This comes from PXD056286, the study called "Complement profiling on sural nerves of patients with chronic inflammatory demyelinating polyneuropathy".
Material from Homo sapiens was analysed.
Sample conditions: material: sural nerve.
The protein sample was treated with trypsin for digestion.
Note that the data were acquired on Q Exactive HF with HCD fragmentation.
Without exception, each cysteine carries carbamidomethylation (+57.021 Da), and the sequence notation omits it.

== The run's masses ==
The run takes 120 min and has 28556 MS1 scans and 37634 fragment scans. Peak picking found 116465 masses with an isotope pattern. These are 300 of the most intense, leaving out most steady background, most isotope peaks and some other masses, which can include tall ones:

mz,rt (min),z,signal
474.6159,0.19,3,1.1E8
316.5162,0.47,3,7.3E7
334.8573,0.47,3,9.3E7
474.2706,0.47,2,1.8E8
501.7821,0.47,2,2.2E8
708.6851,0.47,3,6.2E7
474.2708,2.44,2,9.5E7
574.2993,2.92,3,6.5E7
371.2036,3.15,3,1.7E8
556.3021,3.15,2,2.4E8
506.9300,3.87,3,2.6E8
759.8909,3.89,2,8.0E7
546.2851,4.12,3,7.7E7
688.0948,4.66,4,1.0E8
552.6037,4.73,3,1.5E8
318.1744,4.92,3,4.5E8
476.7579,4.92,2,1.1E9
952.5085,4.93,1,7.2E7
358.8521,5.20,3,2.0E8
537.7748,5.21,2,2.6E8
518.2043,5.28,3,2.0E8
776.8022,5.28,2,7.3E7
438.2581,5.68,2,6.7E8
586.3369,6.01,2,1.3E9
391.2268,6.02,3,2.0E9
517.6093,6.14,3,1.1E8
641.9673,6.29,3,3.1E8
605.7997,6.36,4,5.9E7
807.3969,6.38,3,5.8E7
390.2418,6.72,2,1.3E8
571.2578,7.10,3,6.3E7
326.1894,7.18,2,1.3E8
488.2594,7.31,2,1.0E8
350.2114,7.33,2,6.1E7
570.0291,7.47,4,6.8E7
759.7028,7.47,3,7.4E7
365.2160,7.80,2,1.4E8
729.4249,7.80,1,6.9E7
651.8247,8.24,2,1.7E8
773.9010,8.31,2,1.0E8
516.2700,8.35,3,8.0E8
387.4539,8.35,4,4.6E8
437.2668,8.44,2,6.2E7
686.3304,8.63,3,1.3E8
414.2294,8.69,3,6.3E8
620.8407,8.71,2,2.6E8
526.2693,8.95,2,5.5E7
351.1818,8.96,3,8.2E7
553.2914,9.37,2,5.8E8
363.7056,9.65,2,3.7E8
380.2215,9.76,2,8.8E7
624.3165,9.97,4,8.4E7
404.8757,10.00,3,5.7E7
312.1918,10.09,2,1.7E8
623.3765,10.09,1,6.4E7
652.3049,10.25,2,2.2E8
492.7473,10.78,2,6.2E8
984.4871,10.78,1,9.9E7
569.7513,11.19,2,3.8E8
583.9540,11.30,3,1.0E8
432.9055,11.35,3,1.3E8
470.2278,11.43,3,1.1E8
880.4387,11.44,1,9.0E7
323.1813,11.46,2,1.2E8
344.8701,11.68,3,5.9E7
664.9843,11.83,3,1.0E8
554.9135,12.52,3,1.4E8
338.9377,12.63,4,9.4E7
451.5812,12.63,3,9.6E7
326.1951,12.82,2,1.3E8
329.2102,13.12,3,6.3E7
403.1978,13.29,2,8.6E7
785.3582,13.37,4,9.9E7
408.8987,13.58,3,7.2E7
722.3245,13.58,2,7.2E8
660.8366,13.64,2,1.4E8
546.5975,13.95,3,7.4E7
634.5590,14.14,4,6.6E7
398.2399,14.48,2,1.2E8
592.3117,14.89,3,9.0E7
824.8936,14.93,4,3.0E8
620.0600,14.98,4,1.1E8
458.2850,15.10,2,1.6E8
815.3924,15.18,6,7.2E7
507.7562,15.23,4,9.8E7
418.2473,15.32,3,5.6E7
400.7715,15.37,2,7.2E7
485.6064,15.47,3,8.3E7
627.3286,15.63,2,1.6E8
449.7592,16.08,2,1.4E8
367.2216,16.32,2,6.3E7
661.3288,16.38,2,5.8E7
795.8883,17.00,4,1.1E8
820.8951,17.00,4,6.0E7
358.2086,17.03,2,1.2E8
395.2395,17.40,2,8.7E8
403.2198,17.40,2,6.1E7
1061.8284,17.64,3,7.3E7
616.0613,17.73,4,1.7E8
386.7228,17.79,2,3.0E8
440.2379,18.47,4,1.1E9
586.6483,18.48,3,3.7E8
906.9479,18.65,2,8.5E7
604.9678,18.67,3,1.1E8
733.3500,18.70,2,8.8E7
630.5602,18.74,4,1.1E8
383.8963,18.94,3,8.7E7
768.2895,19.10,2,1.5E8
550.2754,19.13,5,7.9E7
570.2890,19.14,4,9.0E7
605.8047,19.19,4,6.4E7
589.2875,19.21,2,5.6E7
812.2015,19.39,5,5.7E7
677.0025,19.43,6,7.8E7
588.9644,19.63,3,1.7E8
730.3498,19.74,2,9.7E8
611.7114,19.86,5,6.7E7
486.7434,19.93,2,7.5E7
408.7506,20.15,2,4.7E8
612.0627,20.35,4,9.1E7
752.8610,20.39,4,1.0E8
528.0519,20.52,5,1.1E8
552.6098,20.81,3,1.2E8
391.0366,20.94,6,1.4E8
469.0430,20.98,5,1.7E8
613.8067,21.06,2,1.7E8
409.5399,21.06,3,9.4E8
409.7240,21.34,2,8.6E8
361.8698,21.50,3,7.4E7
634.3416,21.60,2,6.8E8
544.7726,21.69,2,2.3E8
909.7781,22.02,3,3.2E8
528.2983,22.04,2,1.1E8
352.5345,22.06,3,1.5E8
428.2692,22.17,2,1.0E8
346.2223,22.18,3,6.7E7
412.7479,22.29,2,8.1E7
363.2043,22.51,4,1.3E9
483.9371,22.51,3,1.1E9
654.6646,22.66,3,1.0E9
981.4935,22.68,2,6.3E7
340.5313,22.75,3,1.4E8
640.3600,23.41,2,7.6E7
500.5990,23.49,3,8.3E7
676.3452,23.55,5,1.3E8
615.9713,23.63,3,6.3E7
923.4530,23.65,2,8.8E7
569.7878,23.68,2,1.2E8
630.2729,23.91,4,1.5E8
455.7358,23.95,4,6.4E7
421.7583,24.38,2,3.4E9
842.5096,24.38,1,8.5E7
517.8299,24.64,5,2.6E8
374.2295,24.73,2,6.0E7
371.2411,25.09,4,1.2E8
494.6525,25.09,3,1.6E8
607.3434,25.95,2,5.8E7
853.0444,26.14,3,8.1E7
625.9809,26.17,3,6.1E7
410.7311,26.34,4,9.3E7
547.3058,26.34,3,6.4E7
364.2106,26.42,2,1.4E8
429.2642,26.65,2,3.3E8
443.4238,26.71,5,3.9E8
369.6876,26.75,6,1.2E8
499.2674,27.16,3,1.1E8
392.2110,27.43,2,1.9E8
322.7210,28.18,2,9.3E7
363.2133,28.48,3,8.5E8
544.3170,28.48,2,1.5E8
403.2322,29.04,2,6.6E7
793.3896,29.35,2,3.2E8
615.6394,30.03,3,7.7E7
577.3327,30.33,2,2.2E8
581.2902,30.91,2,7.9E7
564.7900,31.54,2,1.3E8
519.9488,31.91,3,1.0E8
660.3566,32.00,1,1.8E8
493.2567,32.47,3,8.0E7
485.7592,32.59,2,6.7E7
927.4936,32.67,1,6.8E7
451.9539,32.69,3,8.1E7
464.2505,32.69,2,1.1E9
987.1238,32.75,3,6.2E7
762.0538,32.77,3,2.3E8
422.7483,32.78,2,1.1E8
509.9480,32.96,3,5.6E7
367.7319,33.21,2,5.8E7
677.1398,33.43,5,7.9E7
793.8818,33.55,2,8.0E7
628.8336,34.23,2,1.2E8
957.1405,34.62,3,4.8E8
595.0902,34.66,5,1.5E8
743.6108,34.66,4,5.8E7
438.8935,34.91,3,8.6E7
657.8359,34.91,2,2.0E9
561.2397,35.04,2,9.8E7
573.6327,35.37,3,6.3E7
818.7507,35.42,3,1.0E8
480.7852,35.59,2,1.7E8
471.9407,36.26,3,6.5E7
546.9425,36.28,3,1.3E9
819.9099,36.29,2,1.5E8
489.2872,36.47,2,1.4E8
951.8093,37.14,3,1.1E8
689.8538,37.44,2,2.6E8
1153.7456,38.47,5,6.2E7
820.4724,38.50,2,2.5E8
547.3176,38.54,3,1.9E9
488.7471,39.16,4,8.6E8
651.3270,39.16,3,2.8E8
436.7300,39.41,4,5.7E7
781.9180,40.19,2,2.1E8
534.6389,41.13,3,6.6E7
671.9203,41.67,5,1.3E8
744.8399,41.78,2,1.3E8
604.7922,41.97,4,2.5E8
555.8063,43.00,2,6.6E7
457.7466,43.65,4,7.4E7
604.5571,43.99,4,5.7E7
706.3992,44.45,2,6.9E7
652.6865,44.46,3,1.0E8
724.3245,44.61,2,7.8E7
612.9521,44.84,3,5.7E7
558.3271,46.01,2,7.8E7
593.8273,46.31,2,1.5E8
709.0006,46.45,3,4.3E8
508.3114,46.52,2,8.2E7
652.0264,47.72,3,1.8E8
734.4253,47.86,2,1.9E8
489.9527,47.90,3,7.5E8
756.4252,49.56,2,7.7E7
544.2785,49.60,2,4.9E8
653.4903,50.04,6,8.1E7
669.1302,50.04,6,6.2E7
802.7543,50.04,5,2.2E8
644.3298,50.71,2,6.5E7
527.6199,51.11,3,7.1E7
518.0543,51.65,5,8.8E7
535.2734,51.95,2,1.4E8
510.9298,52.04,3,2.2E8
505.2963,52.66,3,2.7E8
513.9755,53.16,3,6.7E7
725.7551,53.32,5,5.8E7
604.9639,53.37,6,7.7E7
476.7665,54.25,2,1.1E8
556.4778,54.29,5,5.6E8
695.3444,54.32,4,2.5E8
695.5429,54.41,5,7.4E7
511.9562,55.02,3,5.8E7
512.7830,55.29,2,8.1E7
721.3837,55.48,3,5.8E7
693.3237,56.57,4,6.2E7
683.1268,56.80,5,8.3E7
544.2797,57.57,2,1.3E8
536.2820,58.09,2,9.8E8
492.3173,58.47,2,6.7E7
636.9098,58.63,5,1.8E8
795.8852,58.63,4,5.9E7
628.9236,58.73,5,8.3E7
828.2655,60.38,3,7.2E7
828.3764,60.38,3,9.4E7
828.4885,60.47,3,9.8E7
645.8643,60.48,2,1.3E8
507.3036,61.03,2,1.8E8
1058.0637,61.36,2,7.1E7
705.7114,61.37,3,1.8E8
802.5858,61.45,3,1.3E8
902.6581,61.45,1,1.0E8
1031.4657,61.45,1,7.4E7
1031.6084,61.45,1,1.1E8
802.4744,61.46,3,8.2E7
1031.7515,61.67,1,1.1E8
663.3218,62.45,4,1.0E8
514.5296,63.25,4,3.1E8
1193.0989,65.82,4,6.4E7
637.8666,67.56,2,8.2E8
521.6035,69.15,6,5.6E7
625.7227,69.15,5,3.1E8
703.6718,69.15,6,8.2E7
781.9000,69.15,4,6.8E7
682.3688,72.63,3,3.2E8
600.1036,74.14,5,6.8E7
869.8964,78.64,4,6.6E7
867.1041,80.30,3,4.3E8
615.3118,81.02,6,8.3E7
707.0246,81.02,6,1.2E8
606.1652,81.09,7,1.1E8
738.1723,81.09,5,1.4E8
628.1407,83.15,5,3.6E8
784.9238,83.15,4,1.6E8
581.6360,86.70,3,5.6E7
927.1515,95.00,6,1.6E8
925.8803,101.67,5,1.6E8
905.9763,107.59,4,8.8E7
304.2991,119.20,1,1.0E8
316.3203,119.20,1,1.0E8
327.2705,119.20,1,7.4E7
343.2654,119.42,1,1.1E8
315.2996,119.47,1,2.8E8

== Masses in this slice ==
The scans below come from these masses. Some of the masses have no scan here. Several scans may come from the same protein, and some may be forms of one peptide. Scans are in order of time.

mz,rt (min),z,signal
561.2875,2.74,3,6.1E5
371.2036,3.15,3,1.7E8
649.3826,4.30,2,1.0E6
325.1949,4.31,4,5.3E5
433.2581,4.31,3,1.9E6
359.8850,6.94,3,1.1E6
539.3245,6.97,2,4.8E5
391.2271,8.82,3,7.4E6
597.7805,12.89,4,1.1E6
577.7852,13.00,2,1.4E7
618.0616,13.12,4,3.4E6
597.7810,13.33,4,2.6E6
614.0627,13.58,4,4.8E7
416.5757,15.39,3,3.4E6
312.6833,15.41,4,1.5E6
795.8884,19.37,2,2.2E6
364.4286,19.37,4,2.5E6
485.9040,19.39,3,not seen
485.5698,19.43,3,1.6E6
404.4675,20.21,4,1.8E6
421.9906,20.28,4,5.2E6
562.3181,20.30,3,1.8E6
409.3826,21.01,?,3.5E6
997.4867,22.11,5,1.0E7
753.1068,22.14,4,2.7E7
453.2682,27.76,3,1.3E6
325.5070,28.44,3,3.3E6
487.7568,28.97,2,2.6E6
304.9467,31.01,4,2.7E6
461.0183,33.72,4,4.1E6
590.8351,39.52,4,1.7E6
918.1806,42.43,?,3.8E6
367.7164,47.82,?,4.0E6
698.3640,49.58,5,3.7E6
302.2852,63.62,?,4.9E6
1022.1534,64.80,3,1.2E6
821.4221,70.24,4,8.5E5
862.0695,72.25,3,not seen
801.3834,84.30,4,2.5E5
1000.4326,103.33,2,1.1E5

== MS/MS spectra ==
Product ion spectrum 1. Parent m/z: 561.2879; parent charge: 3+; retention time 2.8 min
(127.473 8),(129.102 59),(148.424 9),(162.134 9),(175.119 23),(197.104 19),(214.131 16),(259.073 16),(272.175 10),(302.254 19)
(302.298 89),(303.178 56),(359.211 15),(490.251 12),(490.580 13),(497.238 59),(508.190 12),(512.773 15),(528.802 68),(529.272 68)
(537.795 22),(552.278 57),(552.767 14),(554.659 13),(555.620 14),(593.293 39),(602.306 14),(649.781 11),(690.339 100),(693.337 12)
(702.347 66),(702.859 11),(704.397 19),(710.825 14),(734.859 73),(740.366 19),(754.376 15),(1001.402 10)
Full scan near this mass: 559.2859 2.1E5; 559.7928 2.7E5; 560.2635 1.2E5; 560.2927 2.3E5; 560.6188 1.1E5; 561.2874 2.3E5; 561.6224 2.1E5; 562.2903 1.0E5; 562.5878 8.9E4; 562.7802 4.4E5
Matched peaks: b_15^2+ at 690.339, y_16^2+ at 734.859, y_3 at 303.178, y_13^2+ at 593.293, y_1 at 175.119, b_2-NH3 at 197.104, b_2 at 214.131, b_17^2+ at 754.376, precursor-NH3^3+ at 555.620, y_16^3+ at 490.251
Top hit: GRP[Oxidation]GLP[Oxidation]GAAGARGNDGAR
Estimated probability: 0.40

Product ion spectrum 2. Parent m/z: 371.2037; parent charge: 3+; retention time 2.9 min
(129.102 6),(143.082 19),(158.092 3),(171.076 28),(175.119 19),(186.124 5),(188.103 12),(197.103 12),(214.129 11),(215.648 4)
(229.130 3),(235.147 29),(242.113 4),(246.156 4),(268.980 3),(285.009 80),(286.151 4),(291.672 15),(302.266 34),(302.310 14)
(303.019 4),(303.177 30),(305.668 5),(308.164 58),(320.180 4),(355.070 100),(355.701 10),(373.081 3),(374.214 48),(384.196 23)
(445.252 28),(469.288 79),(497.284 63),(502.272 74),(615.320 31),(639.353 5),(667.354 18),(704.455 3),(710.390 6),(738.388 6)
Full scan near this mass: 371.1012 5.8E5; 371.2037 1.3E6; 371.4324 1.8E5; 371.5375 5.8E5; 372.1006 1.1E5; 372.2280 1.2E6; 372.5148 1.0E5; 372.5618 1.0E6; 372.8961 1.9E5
Matched peaks: a_5 at 469.288, y_6 at 502.272, b_5 at 497.284, y_7^2+ at 308.164, y_4 at 374.214, y_7 at 615.320, y_3 at 303.177, y_5 at 445.252, internal P[Oxidation]G at 171.076, b_4 at 384.196, y_1 at 175.119, internal AA at 143.082, b_7 at 667.354, b_2-NH3 at 197.103, b_2 at 214.129, b_8 at 738.388, a_8 at 710.390, a_7 at 639.353, b_6^2+ at 305.668, y_3-NH3 at 286.151, internal P[Oxidation]GA at 242.113, y_2 at 246.156, y_1-NH3 at 158.092, y_2-NH3 at 229.130
Top hit: GRP[Oxidation]GLP[Oxidation]GAAGAR
Estimated probability: 0.75

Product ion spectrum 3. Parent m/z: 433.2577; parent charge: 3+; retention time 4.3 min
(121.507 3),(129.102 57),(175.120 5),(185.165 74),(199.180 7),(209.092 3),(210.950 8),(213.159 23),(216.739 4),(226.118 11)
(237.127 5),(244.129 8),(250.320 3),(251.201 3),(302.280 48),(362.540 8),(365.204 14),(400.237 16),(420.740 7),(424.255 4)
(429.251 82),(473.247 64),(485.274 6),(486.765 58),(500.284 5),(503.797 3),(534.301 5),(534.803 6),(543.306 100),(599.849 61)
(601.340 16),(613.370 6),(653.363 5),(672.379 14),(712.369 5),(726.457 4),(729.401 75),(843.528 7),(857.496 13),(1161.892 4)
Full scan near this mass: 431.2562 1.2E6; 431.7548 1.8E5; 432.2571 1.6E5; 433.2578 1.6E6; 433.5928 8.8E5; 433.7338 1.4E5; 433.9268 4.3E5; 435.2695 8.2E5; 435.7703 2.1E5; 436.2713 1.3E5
Matched peaks: y_10^2+ at 543.306, y_8^2+ at 429.251, y_7 at 729.401, a_2 at 185.165, y_4 at 473.247, y_11^2+ at 599.849, y_9^2+ at 486.765, b_2 at 213.159, y_11^3+ at 400.237, y_5 at 601.340, y_7^2+ at 365.204, y_6 at 672.379, y_8 at 857.496, internal DK at 244.129, y_10^3+ at 362.540, y_8-NH3^2+ at 420.740, y_10-H2O^2+ isotope at 534.803, y_7-NH3 at 712.369, y_1 at 175.120, y_10-H2O^2+ at 534.301, y_4^2+ at 237.127
Top hit: VLLDKGAKPNSR
Estimated probability: 0.99

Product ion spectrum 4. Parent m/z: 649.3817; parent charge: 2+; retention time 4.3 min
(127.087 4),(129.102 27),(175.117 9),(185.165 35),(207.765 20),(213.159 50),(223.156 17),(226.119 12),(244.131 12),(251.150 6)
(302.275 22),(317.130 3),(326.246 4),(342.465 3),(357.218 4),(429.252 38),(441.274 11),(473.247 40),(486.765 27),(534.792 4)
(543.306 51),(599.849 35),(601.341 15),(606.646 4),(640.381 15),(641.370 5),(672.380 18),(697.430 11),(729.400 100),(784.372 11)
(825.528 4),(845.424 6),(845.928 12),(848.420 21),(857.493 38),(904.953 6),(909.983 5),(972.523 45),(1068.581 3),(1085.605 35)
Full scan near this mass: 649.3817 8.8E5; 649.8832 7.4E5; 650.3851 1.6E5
Same neutral mass as scan 3, in a different charge state and at about the same time. Recurring here: that scan's y_5, y_6, y_7, y_8, y_8^2+, y_9^2+, y_10^2+ and y_11^2+.
Matched peaks: y_7 at 729.400, y_10^2+ at 543.306, b_2 at 213.159, y_9 at 972.523, y_4 at 473.247, y_8 at 857.493, y_8^2+ at 429.252, a_2 at 185.165, y_11^2+ at 599.849, y_10 at 1085.605, y_9^2+ at 486.765, y_6 at 672.380, precursor-H2O^2+ at 640.381, y_5 at 601.341, internal DK at 244.131, b_4 at 441.274, b_7 at 697.430, y_1 at 175.117, b_3 at 326.246, y_10-NH3^2+ at 534.792, b_8 at 825.528, y_10-NH3 at 1068.581
Top hit: VLLDKGAKPNSR
Estimated probability: 0.99

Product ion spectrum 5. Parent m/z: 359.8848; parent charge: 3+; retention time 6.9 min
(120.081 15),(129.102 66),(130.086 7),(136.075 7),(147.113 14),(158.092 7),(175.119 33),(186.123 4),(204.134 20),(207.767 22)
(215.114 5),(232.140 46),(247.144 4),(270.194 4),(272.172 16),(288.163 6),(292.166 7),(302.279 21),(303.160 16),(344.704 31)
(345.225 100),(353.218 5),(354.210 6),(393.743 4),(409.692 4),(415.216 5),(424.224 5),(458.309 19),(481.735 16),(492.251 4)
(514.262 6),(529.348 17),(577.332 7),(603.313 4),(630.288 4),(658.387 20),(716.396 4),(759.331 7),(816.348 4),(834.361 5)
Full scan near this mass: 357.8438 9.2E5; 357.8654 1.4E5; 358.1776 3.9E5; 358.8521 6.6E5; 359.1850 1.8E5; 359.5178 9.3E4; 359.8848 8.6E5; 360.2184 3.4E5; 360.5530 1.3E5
Matched peaks: y_3 at 345.225, y_2 at 232.140, y_1 at 175.119, y_6 at 658.387, y_4 at 458.309, y_5 at 529.348, b_2 at 292.166, Y immonium at 136.075, y_1-NH3 at 158.092, precursor-NH3^3+ at 354.210, y_2-NH3 at 215.114, b_6-NH3 at 716.396, y_7^2+ at 393.743, b_5-NH3 at 603.313
Top hit: KYKEALLGR
Estimated probability: 0.99

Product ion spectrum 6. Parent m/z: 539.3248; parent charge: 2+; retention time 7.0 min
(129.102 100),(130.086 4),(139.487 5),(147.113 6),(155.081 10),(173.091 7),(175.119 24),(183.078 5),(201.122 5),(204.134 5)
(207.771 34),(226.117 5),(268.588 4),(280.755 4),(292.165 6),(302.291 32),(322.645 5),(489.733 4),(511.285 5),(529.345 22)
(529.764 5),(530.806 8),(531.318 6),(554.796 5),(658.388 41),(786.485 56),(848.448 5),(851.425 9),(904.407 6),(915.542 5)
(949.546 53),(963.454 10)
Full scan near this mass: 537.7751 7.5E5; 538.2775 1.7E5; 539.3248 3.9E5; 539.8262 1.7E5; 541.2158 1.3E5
The same neutral mass as scan 5, in a different charge state and at about the same time. Recurring here: scan 5's b_2, y_1, y_5 and y_6.
Matched peaks: y_7 at 786.485, y_8 at 949.546, y_6 at 658.388, y_1 at 175.119, y_5 at 529.345, precursor-NH3^2+ at 530.806, b_2 at 292.165
Top hit: KYKEALLGR
Estimated probability: 0.99

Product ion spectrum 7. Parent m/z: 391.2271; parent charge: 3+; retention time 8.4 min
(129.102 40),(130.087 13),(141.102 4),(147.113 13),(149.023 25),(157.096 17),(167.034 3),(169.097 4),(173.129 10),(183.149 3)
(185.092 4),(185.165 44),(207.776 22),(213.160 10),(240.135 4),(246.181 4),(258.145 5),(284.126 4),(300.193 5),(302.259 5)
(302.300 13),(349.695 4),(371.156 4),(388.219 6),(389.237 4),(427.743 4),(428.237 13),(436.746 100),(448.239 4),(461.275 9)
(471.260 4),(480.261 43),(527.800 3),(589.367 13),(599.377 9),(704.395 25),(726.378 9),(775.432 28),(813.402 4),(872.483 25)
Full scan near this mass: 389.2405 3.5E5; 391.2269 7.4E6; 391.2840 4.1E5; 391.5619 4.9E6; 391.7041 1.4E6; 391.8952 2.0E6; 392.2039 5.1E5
Matched peaks: y_8^2+ at 436.746, a_2 at 185.165, y_9^2+ at 480.261, y_1-H2O at 129.102, y_7 at 775.432, y_6 at 704.395, y_8 at 872.483, internal SP-CO at 157.096, y_5 at 589.367, y_1 at 147.113, y_1-NH3 at 130.087, y_8-NH3^2+ at 428.237, b_2 at 213.160, y_4 at 461.275, y_7^2+ at 388.219, b_3 at 300.193, y_8-H2O^2+ at 427.743, y_9-H2O^2+ at 471.260, internal PA at 169.097, internal SP at 185.092, y_2 at 246.181, internal PA-CO at 141.102, internal SPAD at 371.156, internal PAD at 284.126, y_10-H2O^2+ at 527.800
Top hit: VLSPADKTNVK
Estimated probability: 0.99

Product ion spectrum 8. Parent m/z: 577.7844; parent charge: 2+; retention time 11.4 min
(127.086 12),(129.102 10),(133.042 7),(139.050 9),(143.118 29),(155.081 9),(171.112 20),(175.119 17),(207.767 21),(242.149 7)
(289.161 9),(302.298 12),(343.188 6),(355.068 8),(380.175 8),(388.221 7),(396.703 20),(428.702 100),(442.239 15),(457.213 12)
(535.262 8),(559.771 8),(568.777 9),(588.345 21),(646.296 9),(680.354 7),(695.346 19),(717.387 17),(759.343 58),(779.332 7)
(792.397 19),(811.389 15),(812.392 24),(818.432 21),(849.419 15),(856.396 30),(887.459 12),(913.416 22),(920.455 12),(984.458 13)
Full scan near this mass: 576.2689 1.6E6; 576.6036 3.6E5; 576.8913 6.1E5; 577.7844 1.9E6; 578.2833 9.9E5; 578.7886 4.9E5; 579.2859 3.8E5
Matched peaks: y_8^2+ at 428.702, y_7 at 759.343, y_8 at 856.396, a_2 at 143.118, y_9 at 913.416, b_2 at 171.112, y_8-CH4SO^2+ at 396.703, y_7-CH4SO at 695.346, y_8-CH4SO at 792.397, y_1 at 175.119, y_9-CH4SO at 849.419, y_4 at 442.239, y_10 at 984.458, y_9^2+ at 457.213, internal GP-CO at 127.086, y_10-CH4SO at 920.455, internal GP at 155.081, y_6 at 646.296, precursor-H2O^2+ at 568.777, y_7^2+ at 380.175, b_3 at 242.149
Top hit: GLAGPP[Oxidation]GM[Oxidation]P[Oxidation]GPR
Estimated probability: 0.70

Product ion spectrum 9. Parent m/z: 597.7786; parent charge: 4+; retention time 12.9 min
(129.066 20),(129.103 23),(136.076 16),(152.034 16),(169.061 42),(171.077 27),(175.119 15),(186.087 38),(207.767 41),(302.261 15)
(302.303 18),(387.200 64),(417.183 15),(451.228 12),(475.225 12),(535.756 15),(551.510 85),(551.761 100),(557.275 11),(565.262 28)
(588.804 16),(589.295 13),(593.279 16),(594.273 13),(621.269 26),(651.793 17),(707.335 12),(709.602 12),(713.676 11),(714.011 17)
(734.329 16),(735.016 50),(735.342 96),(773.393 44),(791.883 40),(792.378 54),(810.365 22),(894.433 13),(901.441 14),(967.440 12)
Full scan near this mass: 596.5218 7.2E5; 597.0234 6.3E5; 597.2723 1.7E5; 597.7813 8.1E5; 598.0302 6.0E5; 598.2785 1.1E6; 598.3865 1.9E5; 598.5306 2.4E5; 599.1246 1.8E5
Matched peaks: y_22^4+ isotope at 551.761, y_22^4+ at 551.510, y_7^2+ at 387.200, y_22^3+ at 735.016, y_7 at 773.393, b_2-NH3 at 169.061, y_16^2+ at 791.883, b_2 at 186.087, internal P[Oxidation]GVM[Oxidation]GF at 621.269, precursor-H2O^4+ at 593.279, y_1 at 175.119, internal P[Oxidation]GVM[Oxidation] at 417.183, y_9 at 901.441, y_12^2+ at 594.273, y_9^2+ at 451.228, y_4 at 475.225, y_19^2+ at 967.440
Top hit: GQP[Oxidation]GVM[Oxidation]GFP[Oxidation]GPKGNDGAP[Oxidation]GKNGER
Estimated probability: 0.35

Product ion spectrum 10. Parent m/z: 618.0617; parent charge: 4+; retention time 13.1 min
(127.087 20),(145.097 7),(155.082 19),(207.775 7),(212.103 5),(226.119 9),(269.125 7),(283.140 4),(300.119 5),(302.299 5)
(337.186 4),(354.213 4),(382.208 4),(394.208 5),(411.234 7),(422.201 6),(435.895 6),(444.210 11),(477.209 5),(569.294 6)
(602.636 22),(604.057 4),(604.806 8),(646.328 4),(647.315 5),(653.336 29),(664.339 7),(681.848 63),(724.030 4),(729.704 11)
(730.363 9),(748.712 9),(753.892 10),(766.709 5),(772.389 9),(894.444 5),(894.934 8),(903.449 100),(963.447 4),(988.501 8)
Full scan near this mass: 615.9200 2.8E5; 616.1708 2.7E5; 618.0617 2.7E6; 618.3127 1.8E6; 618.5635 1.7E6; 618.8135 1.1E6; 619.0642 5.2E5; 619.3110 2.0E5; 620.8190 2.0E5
Matched peaks: y_19^2+ at 903.449, y_19^3+ at 602.636, a_2 at 127.087, b_2 at 155.082, y_23^3+ at 729.704, y_16^2+ at 753.892, y_24^3+ at 748.712, y_25^3+ at 772.389, b_3 at 226.119, y_13^2+ at 604.806, y_19-NH3^2+ at 894.934, y_21^2+ at 988.501, internal GPN at 269.125, b_8 at 664.339, y_12^2+ at 569.294, y_19-H2O^2+ at 894.444, b_8-NH3 at 647.315, internal PN at 212.103, internal P[Oxidation]GE at 300.119, b_6-NH3 at 477.209, b_8-H2O at 646.328, b_4 at 283.140, internal PNGI at 382.208, b_11 at 963.447
Top hit: GPAGPNGIP[Oxidation]GEKGP[Oxidation]AGERGAP[Oxidation]GPAGPR
Estimated probability: 0.30

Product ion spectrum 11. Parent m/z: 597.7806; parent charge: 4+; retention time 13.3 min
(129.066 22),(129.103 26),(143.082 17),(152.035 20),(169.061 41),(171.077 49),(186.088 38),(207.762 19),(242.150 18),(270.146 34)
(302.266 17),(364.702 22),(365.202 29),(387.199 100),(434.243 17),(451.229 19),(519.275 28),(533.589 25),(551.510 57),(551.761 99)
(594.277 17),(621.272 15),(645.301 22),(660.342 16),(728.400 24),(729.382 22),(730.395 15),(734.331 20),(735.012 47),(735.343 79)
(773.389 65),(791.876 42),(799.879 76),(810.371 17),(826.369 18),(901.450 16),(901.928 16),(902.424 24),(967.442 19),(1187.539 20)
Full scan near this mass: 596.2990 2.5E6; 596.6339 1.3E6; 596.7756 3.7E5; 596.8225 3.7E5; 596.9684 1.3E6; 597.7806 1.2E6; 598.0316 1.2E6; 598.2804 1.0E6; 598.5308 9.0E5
Matched peaks: y_7^2+ at 387.199, y_22^4+ isotope at 551.761, y_22^3+ isotope at 735.343, y_16^2+ at 799.879, y_7 at 773.389, y_22^4+ at 551.510, internal P[Oxidation]G at 171.077, y_22^3+ at 735.012, b_2-NH3 at 169.061, b_2 at 186.088, internal P[Oxidation]GV at 270.146, y_16^3+ at 533.589, y_18^2+ isotope at 902.424, internal GA at 129.066, y_19^3+ at 645.301, y_12 at 1187.539, y_19^2+ at 967.442, y_9^2+ at 451.229, internal P[Oxidation]K at 242.150, y_12^2+ at 594.277, internal P[Oxidation]G-CO at 143.082, y_6 at 660.342, y_9 at 901.450, y_18^2+ at 901.928
Top hit: GQP[Oxidation]GVMGFP[Oxidation]GP[Oxidation]KGNDGAP[Oxidation]GKNGER
Estimated probability: 0.35

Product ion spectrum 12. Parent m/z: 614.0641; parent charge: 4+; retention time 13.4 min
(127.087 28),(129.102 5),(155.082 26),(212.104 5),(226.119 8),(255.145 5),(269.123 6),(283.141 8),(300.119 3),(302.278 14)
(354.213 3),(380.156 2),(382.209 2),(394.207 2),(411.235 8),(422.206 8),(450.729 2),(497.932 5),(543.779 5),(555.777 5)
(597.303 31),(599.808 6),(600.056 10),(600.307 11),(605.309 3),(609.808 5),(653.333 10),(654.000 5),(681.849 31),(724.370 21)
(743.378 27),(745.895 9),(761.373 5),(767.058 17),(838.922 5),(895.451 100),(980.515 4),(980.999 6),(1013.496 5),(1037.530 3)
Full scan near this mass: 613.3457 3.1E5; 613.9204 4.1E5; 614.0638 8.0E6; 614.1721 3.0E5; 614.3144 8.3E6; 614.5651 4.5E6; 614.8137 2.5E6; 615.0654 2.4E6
Matched peaks: y_19^2+ at 895.451, y_15^2+ at 681.849, y_19^3+ at 597.303, a_2 at 127.087, y_24^3+ at 743.378, b_2 at 155.082, y_23^3+ at 724.370, y_25^3+ at 767.058, y_26^4+ 2nd isotope at 600.307, y_14^2+ at 653.333, y_26^4+ isotope at 600.056, y_16^2+ at 745.895, b_3 at 226.119, b_4 at 283.141, internal GPN at 269.123, y_26^4+ at 599.808, y_18^2+ at 838.922, y_2-NH3 at 255.145, y_21^3+ at 654.000, internal PN at 212.104, precursor-NH3^4+ at 609.808, y_22^2+ at 1037.530, internal KGPA at 354.213, internal P[Oxidation]GE at 300.119, internal PNGI at 382.209
Top hit: GPAGPNGIP[Oxidation]GEKGPAGERGAP[Oxidation]GPAGPR
Estimated probability: 0.35

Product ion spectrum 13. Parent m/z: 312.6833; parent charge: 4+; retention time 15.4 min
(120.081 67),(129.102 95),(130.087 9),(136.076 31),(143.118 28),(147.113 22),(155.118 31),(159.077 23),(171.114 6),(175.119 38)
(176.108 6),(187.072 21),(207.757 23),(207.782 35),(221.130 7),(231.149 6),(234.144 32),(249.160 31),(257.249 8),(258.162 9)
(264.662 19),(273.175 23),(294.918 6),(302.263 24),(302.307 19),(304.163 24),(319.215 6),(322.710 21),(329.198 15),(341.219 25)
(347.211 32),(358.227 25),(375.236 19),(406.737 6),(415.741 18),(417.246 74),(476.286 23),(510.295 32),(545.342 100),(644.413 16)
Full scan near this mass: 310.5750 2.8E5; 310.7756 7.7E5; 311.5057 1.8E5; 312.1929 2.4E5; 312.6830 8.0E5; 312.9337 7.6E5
Matched peaks: y_4 at 545.342, y_3 at 417.246, F immonium at 120.081, y_1 at 175.119, b_3 at 347.211, internal AV-CO at 143.118, y_6^2+ at 358.227, y_2 at 304.163, internal AD-CO at 159.077, y_4^2+ at 273.175, y_5^2+ at 322.710, internal AD at 187.072, y_4-NH3^2+ at 264.662, y_7^2+ at 415.741, y_5 at 644.413, b_3-H2O at 329.198, b_2-H2O at 258.162, y_7-H2O^2+ at 406.737, internal AV at 171.114, a_3 at 319.215
Top hit: KFAADAVKLER
Estimated probability: 0.99

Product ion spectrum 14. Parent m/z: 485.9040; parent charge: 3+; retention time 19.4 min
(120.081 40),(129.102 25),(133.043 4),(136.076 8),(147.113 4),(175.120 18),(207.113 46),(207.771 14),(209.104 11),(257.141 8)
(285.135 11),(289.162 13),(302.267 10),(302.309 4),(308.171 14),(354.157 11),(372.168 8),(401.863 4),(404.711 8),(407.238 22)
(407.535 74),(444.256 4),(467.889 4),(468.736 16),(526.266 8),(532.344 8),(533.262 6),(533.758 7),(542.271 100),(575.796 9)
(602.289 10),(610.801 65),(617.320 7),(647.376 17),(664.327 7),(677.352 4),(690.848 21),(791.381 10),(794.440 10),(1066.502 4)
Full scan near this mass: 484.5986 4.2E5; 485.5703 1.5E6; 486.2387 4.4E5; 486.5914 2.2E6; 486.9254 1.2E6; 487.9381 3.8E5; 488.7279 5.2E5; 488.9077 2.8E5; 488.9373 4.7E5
Matched peaks: y_8^2+ at 542.271, y_9^3+ at 407.535, y_9^2+ at 610.801, a_2 at 207.113, F immonium at 120.081, y_1 at 175.120, y_7^2+ at 468.736, y_2 at 289.162, internal FH at 285.135, b_3-H2O at 354.157, y_6-NH3 at 791.381, y_9-NH3^2+ at 602.289, internal FH-CO at 257.141, b_3 at 372.168, y_6^2+ at 404.711, y_8-NH3^2+ at 533.758, y_8-H2O^2+ at 533.262, y_8-NH3 at 1066.502
Top hit: SFHFQSFRENR as its M+1 isotope
Estimated probability: 0.99

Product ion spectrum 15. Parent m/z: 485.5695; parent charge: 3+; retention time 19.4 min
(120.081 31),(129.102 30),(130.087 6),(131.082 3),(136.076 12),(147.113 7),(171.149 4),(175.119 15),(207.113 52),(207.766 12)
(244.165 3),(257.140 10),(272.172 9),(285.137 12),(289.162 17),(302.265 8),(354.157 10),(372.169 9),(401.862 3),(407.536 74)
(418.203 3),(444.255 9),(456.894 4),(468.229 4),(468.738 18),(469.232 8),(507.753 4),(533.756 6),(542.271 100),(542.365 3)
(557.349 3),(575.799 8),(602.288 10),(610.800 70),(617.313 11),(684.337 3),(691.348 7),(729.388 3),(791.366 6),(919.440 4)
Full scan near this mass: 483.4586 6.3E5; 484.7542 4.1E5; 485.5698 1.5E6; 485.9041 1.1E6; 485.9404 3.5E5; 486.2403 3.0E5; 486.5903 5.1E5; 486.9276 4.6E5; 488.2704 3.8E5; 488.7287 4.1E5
Matched peaks: y_8^2+ at 542.271, y_9^3+ at 407.536, y_9^2+ at 610.800, a_2 at 207.113, F immonium at 120.081, y_7^2+ at 468.738, y_2 at 289.162, y_1 at 175.119, internal FH at 285.137, b_3-H2O at 354.157, internal FH-CO at 257.140, y_9-NH3^2+ at 602.288, b_3 at 372.169, y_8-NH3^2+ at 533.756, y_7-NH3 at 919.440, y_10^2+ at 684.337, y_3 at 418.203
Top hit: SFHFQSFRENR
Estimated probability: 0.99

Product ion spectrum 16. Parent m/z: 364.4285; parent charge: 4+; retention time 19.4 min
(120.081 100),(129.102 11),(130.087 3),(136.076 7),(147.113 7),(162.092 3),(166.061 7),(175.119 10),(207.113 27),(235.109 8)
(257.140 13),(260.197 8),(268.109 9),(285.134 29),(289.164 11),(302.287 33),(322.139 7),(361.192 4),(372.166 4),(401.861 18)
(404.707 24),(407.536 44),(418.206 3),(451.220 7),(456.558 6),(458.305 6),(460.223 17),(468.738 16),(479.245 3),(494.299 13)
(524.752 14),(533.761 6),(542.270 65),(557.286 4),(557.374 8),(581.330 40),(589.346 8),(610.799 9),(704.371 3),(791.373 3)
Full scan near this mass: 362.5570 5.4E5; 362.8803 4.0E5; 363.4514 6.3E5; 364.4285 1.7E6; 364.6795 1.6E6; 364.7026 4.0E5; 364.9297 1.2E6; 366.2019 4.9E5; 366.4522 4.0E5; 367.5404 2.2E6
Same neutral mass as scan 15, in a different charge state and at about the same time. Recurring here: scan 15's b_3, y_1, y_2, y_3, y_7^2+, y_8^2+, y_9^2+ and y_9^3+.
Matched peaks: F immonium at 120.081, y_8^2+ at 542.270, y_9^3+ at 407.536, internal FH at 285.134, a_2 at 207.113, y_6^2+ at 404.707, y_7-NH3^2+ at 460.223, y_7^2+ at 468.738, internal FH-CO at 257.140, y_2 at 289.164, y_1 at 175.119, y_9^2+ at 610.799, b_2 at 235.109, y_10^3+ at 456.558, y_8-NH3^2+ at 533.761, b_3 at 372.166, y_5^2+ at 361.192, y_6-NH3 at 791.373, y_3 at 418.206
Top hit: SFHFQSFRENR
Estimated probability: 0.99

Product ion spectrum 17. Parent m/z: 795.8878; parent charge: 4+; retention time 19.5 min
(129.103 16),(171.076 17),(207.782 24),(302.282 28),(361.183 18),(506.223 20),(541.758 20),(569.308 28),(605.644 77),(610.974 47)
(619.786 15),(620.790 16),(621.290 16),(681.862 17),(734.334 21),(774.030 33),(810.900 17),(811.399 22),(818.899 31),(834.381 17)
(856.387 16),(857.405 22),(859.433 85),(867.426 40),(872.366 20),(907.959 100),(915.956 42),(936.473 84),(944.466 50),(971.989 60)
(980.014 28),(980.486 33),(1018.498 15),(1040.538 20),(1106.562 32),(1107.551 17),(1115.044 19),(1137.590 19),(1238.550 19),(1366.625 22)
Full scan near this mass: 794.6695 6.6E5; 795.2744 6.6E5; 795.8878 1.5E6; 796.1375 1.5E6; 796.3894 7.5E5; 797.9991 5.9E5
Matched peaks: y_20^2+ at 907.959, y_19^2+ at 859.433, y_21^2+ at 936.473, y_20^3+ at 605.644, y_22^2+ at 971.989, y_33^3+ at 980.486, y_25^2+ at 1106.562, y_11^2+ at 569.308, y_18^2+ isotope at 811.399, b_16 at 1366.625, y_10 at 1040.538, y_11 at 1137.590, b_14 at 1238.550, y_3 at 361.183, internal P[Oxidation]G at 171.076, y_14^2+ at 681.862, y_18^2+ at 810.900, b_10 at 856.387, b_14^2+ at 619.786
Top hit: GAP[Oxidation]GEKGEGGP[Oxidation]P[Oxidation]GVAGPPGGSGPAGPP[Oxidation]GPQGVKGER
Estimated probability: 0.30

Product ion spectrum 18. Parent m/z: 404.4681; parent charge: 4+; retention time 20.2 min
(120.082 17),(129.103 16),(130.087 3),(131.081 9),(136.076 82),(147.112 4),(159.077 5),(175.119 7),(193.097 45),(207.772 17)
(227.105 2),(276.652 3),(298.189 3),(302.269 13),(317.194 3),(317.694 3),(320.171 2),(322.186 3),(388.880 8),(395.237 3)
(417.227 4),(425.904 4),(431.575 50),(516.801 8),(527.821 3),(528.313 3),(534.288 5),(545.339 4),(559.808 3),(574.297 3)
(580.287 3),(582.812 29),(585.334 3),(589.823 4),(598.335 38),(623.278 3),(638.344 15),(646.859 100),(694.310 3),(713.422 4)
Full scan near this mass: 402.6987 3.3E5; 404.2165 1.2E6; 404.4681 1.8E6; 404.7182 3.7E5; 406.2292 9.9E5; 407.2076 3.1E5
Matched peaks: y_10^2+ at 646.859, Y immonium at 136.076, y_10^3+ at 431.575, y_9^2+ at 598.335, y_1-H2O at 129.103, y_10-NH3^2+ at 638.344, a_2 at 131.081, y_8^2+ at 516.801, b_2 at 159.077, y_1 at 147.112, y_4 at 545.339, internal PYR at 417.227, y_6 at 713.422, y_9-NH3^2+ at 589.823, y_1-NH3 at 130.087, y_4-NH3 at 528.313, internal YPYR at 580.287, internal YR at 320.171
Top hit: TGYPYRYPALREK as its M+1 isotope
Estimated probability: 0.99

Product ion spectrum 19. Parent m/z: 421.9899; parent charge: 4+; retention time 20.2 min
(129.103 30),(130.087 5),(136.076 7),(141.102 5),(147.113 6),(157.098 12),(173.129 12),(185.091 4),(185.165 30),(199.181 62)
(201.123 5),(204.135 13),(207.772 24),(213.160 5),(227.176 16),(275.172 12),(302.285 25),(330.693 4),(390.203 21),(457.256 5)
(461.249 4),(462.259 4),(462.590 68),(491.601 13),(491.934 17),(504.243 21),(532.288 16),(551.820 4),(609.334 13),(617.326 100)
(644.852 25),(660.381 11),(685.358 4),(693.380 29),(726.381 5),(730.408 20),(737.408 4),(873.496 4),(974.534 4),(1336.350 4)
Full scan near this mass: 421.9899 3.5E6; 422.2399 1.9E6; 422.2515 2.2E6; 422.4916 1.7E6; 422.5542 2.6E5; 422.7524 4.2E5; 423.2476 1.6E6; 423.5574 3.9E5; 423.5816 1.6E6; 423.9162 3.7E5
Relative to scan 7, this peptide measures about 513.27 Da heavier. Recurring here: scan 7's b_2 and y_1. Moved by the same mass, divided by the ion's charge: scan 7's y_4 to 974.534 (y_9 here), y_7^2+ to 644.852 (y_12^2+ here), y_8^2+ to 693.380 (y_13^2+ here).
Matched peaks: y_13^3+ at 462.590, a_2 at 185.165, y_1-H2O at 129.103, y_13^2+ at 693.380, y_12^2+ at 644.852, y_14^3+ isotope at 491.934, y_5 at 532.288, y_2 at 204.135, y_14^3+ at 491.601, y_11^2+ at 609.334, y_6 at 660.381, y_1 at 147.113, internal KAAW at 457.256, y_1-NH3 at 130.087, b_2 at 213.160, y_9 at 974.534, y_6^2+ at 330.693, y_4 at 461.249, y_8 at 873.496, y_10^2+ at 551.820
Top hit: VLSPADKTNVKAAWGK
Estimated probability: 0.98

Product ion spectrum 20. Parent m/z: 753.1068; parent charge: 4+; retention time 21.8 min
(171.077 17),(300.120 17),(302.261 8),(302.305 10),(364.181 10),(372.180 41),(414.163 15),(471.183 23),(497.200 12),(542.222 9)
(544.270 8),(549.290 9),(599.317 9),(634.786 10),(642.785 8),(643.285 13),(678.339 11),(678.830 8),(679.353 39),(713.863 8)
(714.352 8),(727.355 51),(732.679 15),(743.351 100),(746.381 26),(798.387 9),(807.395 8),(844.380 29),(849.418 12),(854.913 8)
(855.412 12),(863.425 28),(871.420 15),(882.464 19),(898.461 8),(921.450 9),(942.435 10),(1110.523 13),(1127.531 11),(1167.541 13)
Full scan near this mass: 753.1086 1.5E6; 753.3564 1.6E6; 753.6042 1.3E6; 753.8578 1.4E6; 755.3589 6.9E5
Matched peaks: y_7 at 743.351, y_7^2+ at 372.180, y_7-CH4SO at 679.353, b_9 at 844.380, b_18^2+ at 863.425, internal P[Oxidation]GENG at 471.183, internal P[Oxidation]GE at 300.120, b_23^3+ at 732.679, internal P[Oxidation]GEN at 414.163, b_18-NH3^2+ isotope at 855.412, b_12 at 1127.531, y_10-CH4SO at 921.450, internal P[Oxidation]GENGA at 542.222, b_18-NH3^2+ at 854.913, y_13^2+ at 642.785
Top hit: NGEKGETGAP[Oxidation]GLKGENGLP[Oxidation]GENGAP[Oxidation]GPM[Oxidation]GPR
Estimated probability: 0.20
Next best: NGEKGETGAP[Oxidation]GLKGENGLP[Oxidation]GENGAP[Oxidation]GP[Oxidation]MGPR (0.05); NGEKGETGAP[Oxidation]GLKGENGLP[Oxidation]GENGAP[Oxidation]GPMGP[Oxidation]R (0.05)
These differ only in where the modification sits.

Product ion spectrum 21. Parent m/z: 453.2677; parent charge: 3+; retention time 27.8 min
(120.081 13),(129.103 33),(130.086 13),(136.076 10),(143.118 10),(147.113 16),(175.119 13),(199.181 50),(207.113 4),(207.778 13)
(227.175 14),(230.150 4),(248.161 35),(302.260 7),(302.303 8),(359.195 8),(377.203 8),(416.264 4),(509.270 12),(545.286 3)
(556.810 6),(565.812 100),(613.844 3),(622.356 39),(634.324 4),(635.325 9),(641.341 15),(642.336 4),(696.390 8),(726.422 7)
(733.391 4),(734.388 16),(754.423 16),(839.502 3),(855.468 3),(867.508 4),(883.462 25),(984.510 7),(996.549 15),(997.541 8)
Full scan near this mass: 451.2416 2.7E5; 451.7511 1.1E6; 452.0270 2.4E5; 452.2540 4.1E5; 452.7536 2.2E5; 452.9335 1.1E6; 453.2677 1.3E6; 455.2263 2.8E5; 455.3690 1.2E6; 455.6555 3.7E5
Matched peaks: y_10^2+ at 565.812, a_2 at 199.181, y_11^2+ at 622.356, y_2 at 248.161, y_1-H2O at 129.103, y_1 at 147.113, b_2 at 227.175, y_1-NH3 at 130.086, y_9^2+ at 509.270, y_3 at 377.203, y_3-H2O at 359.195, y_10-H2O^2+ at 556.810, y_2-H2O at 230.150, b_8 at 867.508, y_11-NH3^2+ at 613.844
Top hit: LLLDRGAQIETK as its M+1 isotope
Estimated probability: 0.99

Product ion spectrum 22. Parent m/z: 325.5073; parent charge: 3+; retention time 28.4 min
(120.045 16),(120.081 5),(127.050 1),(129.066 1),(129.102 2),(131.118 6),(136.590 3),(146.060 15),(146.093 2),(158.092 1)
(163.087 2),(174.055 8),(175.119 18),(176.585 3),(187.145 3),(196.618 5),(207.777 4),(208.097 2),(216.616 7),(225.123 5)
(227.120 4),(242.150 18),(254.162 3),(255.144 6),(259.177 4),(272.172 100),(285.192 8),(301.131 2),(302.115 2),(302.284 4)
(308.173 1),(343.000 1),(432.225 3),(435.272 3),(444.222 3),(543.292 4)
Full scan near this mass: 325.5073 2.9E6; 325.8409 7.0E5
Matched peaks: y_2 at 272.172, y_1 at 175.119, y_2-NH3 at 255.144, F immonium at 120.081, y_5 at 543.292, y_2^2+ at 136.590, b_4 at 432.225, y_2-H2O at 254.162, a_2 at 158.092
Top hit: GQVFDVGPR
Estimated probability: 0.90

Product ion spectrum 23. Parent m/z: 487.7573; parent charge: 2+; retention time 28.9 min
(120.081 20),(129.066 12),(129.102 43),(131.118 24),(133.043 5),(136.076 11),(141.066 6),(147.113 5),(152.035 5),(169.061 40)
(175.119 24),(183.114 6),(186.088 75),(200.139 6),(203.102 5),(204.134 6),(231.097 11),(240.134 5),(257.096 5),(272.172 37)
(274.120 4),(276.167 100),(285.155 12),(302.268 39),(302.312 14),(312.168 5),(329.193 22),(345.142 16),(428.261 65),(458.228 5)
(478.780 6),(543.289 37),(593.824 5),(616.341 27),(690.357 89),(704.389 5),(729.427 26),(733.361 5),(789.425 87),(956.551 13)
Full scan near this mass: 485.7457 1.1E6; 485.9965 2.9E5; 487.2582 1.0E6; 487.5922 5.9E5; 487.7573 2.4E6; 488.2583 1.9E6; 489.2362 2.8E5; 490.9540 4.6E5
The same neutral mass as scan 22, at another charge. The peaks in common include that scan's y_1, y_2 and y_5.
Matched peaks: y_6 at 690.357, y_7 at 789.425, b_2 at 186.088, y_4 at 428.261, b_2-NH3 at 169.061, y_5 at 543.289, y_2 at 272.172, y_1 at 175.119, y_3 at 329.193, F immonium at 120.081, b_3 at 285.155, y_3-NH3 at 312.168
Top hit: GQVFDVGPR
Estimated probability: 0.99

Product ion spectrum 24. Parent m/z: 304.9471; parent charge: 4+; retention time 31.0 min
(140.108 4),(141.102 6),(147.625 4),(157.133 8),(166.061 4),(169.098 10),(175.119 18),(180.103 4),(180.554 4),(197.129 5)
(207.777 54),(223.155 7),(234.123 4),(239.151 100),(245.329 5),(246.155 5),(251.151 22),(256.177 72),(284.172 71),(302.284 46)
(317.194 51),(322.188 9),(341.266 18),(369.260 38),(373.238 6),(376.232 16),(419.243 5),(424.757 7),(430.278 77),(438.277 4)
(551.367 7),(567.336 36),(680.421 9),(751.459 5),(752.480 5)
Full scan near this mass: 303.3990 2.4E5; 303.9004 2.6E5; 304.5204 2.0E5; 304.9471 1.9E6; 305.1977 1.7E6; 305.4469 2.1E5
Matched peaks: b_2-NH3 at 239.151, y_4 at 430.278, b_2 at 256.177, y_5^2+ at 284.172, y_3 at 317.194, b_3 at 369.260, y_5 at 567.336, internal LH at 251.151, a_3 at 341.266, y_1 at 175.119, y_7^2+ at 376.232, internal PA at 169.098, internal ALH at 322.188, y_6 at 680.421, internal LH-CO at 223.155, y_8^2+ at 424.757, internal PA-CO at 141.102, y_10^3+ at 373.238, y_7 at 751.459, internal PALH at 419.243, y_2 at 246.155
Top hit: VRLPALHIAAR
Estimated probability: 0.99

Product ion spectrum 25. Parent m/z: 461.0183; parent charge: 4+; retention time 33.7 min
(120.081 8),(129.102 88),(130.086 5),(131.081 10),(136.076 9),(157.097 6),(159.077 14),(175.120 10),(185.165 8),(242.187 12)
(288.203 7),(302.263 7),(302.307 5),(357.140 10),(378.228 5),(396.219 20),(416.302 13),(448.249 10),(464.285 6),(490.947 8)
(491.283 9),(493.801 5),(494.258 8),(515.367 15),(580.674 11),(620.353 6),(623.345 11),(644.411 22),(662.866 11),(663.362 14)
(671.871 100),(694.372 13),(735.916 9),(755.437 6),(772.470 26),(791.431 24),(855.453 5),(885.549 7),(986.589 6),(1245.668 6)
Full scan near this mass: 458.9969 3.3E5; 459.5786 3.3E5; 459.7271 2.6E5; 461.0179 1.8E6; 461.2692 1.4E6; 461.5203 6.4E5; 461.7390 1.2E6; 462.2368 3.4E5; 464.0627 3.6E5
Matched peaks: y_12^2+ at 671.871, internal GV-CO at 129.102, y_6 at 772.470, y_5 at 644.411, y_4 at 515.367, b_2 at 159.077, y_12-NH3^2+ at 663.362, y_3 at 416.302, internal LK at 242.187, y_11^2+ at 623.345, y_16^3+ at 580.674, y_12-H2O^2+ at 662.866, y_12^3+ at 448.249, y_1 at 175.120, a_2 at 131.081, internal PGSD at 357.140, y_13^3+ isotope at 491.283, y_13^2+ at 735.916, y_13^3+ at 490.947, y_2 at 288.203, y_7 at 885.549, y_8 at 986.589, y_6-NH3 at 755.437, internal GV at 157.097, y_11 at 1245.668, y_6-NH3^2+ at 378.228, y_8^2+ at 493.801, b_9 at 855.453
Top hit: TGVLKPGSDTLQEVKLR
Estimated probability: 0.99

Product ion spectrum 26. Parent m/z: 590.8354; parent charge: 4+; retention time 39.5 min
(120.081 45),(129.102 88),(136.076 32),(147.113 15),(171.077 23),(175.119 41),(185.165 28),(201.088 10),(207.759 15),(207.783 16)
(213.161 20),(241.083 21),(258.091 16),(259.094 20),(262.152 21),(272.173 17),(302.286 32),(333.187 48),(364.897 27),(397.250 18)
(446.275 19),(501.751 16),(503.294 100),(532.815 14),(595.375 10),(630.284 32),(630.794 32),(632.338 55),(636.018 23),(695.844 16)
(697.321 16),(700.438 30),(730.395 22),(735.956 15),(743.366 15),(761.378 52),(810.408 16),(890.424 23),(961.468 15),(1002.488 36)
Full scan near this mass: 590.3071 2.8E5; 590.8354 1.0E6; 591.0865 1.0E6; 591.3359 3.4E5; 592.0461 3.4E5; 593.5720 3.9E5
Matched peaks: y_5 at 503.294, y_6 at 632.338, y_7 at 761.378, y_3 at 333.187, y_1 at 175.119, b_13^2+ at 700.438, a_2 at 185.165, b_10^3+ at 364.897, y_8 at 890.424, internal EE-H2O at 241.083, y_2 at 262.152, b_2 at 213.161, internal EE at 259.094, y_4 at 446.275, b_11^3+ at 397.250, b_14^2+ at 735.956, y_7-H2O at 743.366, y_9 at 961.468, internal AE at 201.088, b_11^2+ at 595.375
Top hit: LVKPQKLSTPPPLAEEEGLASR
Estimated probability: 0.99

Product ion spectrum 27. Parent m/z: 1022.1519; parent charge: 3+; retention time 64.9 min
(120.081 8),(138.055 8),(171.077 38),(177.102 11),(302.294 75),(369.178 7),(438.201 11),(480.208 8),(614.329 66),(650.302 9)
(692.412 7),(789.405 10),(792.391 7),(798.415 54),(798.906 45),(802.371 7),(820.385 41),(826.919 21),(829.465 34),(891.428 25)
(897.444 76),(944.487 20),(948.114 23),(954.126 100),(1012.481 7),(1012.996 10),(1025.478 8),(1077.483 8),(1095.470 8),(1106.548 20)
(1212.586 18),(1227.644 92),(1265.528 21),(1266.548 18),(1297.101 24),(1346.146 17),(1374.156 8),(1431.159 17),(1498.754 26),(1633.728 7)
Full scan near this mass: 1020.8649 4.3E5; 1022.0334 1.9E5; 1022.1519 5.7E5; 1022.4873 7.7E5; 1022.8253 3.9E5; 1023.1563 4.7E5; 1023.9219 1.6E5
Matched peaks: y_29^3+ at 954.126, y_11 at 1227.644, y_11^2+ at 614.329, y_15^2+ at 798.415, y_7 at 829.465, y_14 at 1498.754, y_26^2+ at 1297.101, y_16^2+ at 826.919, y_8 at 944.487, a_2 at 177.102, y_15-H2O^2+ at 789.405, internal PP[Oxidation]GPD at 480.208, F immonium at 120.081, y_28^2+ at 1374.156, y_20-NH3^2+ at 1012.481, internal PP[Oxidation]GT at 369.178, y_6 at 692.412
Top hit: GFP[Oxidation]GPP[Oxidation]GPDGLP[Oxidation]GSMGPP[Oxidation]GTPSVDHGFLVTR
Estimated probability: 0.15
Next best: GFP[Oxidation]GPP[Oxidation]GP[Oxidation]DGLPGSMGPP[Oxidation]GTPSVDHGFLVTR (0.15)
These differ only in where the modification sits.

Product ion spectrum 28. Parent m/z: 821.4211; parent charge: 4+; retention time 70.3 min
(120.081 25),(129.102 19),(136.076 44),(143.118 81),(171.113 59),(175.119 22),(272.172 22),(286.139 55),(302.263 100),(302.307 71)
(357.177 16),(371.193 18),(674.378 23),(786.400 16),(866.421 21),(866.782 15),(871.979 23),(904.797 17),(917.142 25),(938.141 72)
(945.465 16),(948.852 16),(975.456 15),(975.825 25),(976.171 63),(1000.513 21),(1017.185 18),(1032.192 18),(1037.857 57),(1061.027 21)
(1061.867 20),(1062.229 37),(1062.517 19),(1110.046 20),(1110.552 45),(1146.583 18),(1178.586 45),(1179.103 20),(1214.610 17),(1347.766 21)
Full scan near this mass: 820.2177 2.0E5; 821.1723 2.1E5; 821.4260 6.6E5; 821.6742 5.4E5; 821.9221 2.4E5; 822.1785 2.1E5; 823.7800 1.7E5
Matched peaks: a_2 at 143.118, y_27^3+ at 976.171, b_2 at 171.113, b_3 at 286.139, y_20^2+ at 1110.552, y_12^2+ at 674.378, y_1 at 175.119, y_12 at 1347.766, y_19^2+ at 1061.027, y_21^2+ at 1179.103, y_30^3+ at 1061.867, internal ADAL at 371.193, y_22^2+ at 1214.610, y_25^3+ at 904.797, y_21^3+ at 786.400, b_4 at 357.177, y_24^3+ at 866.782
Top hit: VADALTNAVAHVDDM[Oxidation]PN[Deamidated]ALSALSDLHAHKLR
Estimated probability: 0.40
Next best: VADALTNAVAHVDDMP[Oxidation]N[Deamidated]ALSALSDLHAHKLR (0.15)
These differ only in where the modification sits.

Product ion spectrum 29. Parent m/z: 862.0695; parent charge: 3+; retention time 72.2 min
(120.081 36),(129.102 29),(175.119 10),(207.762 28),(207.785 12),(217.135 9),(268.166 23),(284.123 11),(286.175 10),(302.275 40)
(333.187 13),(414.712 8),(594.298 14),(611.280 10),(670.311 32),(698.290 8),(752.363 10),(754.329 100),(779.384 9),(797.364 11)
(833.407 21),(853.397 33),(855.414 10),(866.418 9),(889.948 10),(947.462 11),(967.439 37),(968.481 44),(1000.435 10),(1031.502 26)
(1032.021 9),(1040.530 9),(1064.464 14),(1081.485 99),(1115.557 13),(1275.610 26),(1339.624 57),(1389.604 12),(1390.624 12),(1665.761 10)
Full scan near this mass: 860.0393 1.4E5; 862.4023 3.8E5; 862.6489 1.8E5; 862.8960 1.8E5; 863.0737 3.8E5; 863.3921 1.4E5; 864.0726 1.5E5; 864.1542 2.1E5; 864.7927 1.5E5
Matched peaks: y_6 at 754.329, y_9 at 1081.485, b_8 at 968.481, y_8 at 967.439, F immonium at 120.081, y_7 at 853.397, y_9-NH3 at 1064.464, y_5 at 594.298, b_9 at 1115.557, y_3 at 333.187, y_1 at 175.119, b_5 at 611.280, b_7 at 855.414
Top hit: KFSTM[Oxidation]PFLFCNINNVCNFASR as its M+1 isotope
Estimated probability: 0.70
Next best: KFSTM[Oxidation]PFLFCN[Deamidated]INNVCNFASR (0.20)
Deamidation and a 13C precursor both add about 1 Da.

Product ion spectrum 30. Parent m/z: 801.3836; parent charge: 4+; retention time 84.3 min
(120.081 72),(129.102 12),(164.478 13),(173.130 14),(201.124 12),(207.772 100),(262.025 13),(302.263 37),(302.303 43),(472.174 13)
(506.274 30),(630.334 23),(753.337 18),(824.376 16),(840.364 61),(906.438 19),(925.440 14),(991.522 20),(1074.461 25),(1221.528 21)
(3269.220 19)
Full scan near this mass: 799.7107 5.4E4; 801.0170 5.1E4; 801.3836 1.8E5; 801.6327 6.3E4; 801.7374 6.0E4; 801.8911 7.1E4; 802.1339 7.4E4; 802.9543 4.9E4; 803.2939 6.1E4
Matched peaks: F immonium at 120.081, y_7 at 840.364, y_4 at 506.274, y_9 at 1074.461, y_10 at 1221.528, y_6 at 753.337, b_18-H2O^2+ at 925.440, internal SL-CO at 173.130, internal SL at 201.124
Top hit: VSLSGSSDPHLCRDLVSGLFSFSSCPFSR as its M+1 isotope
Estimated probability: 0.60

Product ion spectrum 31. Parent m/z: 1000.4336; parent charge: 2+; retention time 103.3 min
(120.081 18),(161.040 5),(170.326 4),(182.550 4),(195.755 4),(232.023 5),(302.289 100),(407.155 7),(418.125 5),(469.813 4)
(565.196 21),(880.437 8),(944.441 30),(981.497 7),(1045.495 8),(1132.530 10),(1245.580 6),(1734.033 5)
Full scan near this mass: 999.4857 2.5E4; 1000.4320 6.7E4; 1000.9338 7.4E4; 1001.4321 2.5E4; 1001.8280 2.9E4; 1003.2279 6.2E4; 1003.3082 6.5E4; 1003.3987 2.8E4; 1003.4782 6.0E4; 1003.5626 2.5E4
Matched peaks: -
Top hit: unassigned

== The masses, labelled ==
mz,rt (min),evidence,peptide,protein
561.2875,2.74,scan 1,GRP[Oxidation]GLP[Oxidation]GAAGARGNDGAR (only a guess),"COL3A1, if the peptide is right"
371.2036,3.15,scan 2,GRP[Oxidation]GLP[Oxidation]GAAGAR (uncertain),"COL3A1, if the peptide is right"
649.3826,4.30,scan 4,VLLDKGAKPNSR,ANK1
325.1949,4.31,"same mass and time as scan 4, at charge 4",VLLDKGAKPNSR,ANK1
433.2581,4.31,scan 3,VLLDKGAKPNSR,ANK1
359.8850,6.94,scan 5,KYKEALLGR,ARHGDIA
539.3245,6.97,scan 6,KYKEALLGR,ARHGDIA
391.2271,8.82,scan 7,VLSPADKTNVK,HBA1 (or a close relative)
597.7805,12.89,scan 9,GQP[Oxidation]GVM[Oxidation]GFP[Oxidation]GPKGNDGAP[Oxidation]GKNGER (only a guess),"COL3A1, if the peptide is right"
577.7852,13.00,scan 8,GLAGPP[Oxidation]GM[Oxidation]P[Oxidation]GPR (uncertain),"COL3A1, if the peptide is right"
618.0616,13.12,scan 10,GPAGPNGIP[Oxidation]GEKGP[Oxidation]AGERGAP[Oxidation]GPAGPR (only a guess),"COL3A1, if the peptide is right"
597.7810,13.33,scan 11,GQP[Oxidation]GVMGFP[Oxidation]GP[Oxidation]KGNDGAP[Oxidation]GKNGER (only a guess),"COL3A1, if the peptide is right"
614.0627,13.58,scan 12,GPAGPNGIP[Oxidation]GEKGPAGERGAP[Oxidation]GPAGPR (only a guess),"COL3A1, if the peptide is right"
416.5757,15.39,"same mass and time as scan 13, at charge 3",KFAADAVKLER,TALDO1
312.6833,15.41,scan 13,KFAADAVKLER,TALDO1
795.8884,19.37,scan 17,GAP[Oxidation]GEKGEGGP[Oxidation]P[Oxidation]GVAGPPGGSGPAGPP[Oxidation]GPQGVKGER (only a guess),"COL3A1, if the peptide is right"
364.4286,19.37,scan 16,SFHFQSFRENR,ANK1
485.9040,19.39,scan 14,SFHFQSFRENR as its M+1 isotope,ANK1
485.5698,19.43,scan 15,SFHFQSFRENR,ANK1
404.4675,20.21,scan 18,TGYPYRYPALREK as its M+1 isotope,ADD1
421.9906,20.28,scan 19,VLSPADKTNVKAAWGK,HBA1 (or a close relative)
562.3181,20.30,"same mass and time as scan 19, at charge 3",VLSPADKTNVKAAWGK,HBA1 (or a close relative)
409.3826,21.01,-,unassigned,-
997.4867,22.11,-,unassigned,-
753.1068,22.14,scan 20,NGEKGETGAP[Oxidation]GLKGENGLP[Oxidation]GENGAP[Oxidation]GPM[Oxidation]GPR (only a guess),"COL3A1, if the peptide is right"
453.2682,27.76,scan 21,LLLDRGAQIETK as its M+1 isotope,ANK1
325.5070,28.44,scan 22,GQVFDVGPR,MAPK1
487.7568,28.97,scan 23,GQVFDVGPR,MAPK1
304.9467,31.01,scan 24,VRLPALHIAAR,ANK1 (or a close relative)
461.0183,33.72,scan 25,TGVLKPGSDTLQEVKLR,CMA1
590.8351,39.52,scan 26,LVKPQKLSTPPPLAEEEGLASR,ANK1
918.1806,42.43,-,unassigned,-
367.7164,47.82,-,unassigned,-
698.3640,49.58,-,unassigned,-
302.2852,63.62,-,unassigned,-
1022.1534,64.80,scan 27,GFP[Oxidation]GPP[Oxidation]GPDGLP[Oxidation]GSMGPP[Oxidation]GTPSVDHGFLVTR (only a guess),"COL4A1, if the peptide is right"
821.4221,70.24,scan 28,VADALTNAVAHVDDM[Oxidation]PN[Deamidated]ALSALSDLHAHKLR (only a guess),"HBA1 (or a close relative), if the peptide is right"
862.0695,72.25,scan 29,KFSTM[Oxidation]PFLFCNINNVCNFASR as its M+1 isotope (uncertain),COL4A1
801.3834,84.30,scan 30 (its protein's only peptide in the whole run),VSLSGSSDPHLCRDLVSGLFSFSSCPFSR as its M+1 isotope (uncertain),"ENTPD2, if the peptide is right (rests on one peptide)"
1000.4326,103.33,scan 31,unassigned,-

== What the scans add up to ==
- Scans 3, 4, 14, 15, 16, 21, 24 and 26: 5 peptides of Ankyrin-1 (ANK1, P16157). These scans cover residues 172-182, 257-268, 356-367, 953-974 and 1312-1322 of its 1881 residues. 1 of the peptides could also come from a close relative.
- Scans 7 and 19: 2 peptides of Hemoglobin subunit alpha (HBA1, P69905). These scans cover residues 2-17 of its 142 residues. Scan 28 may belong here too.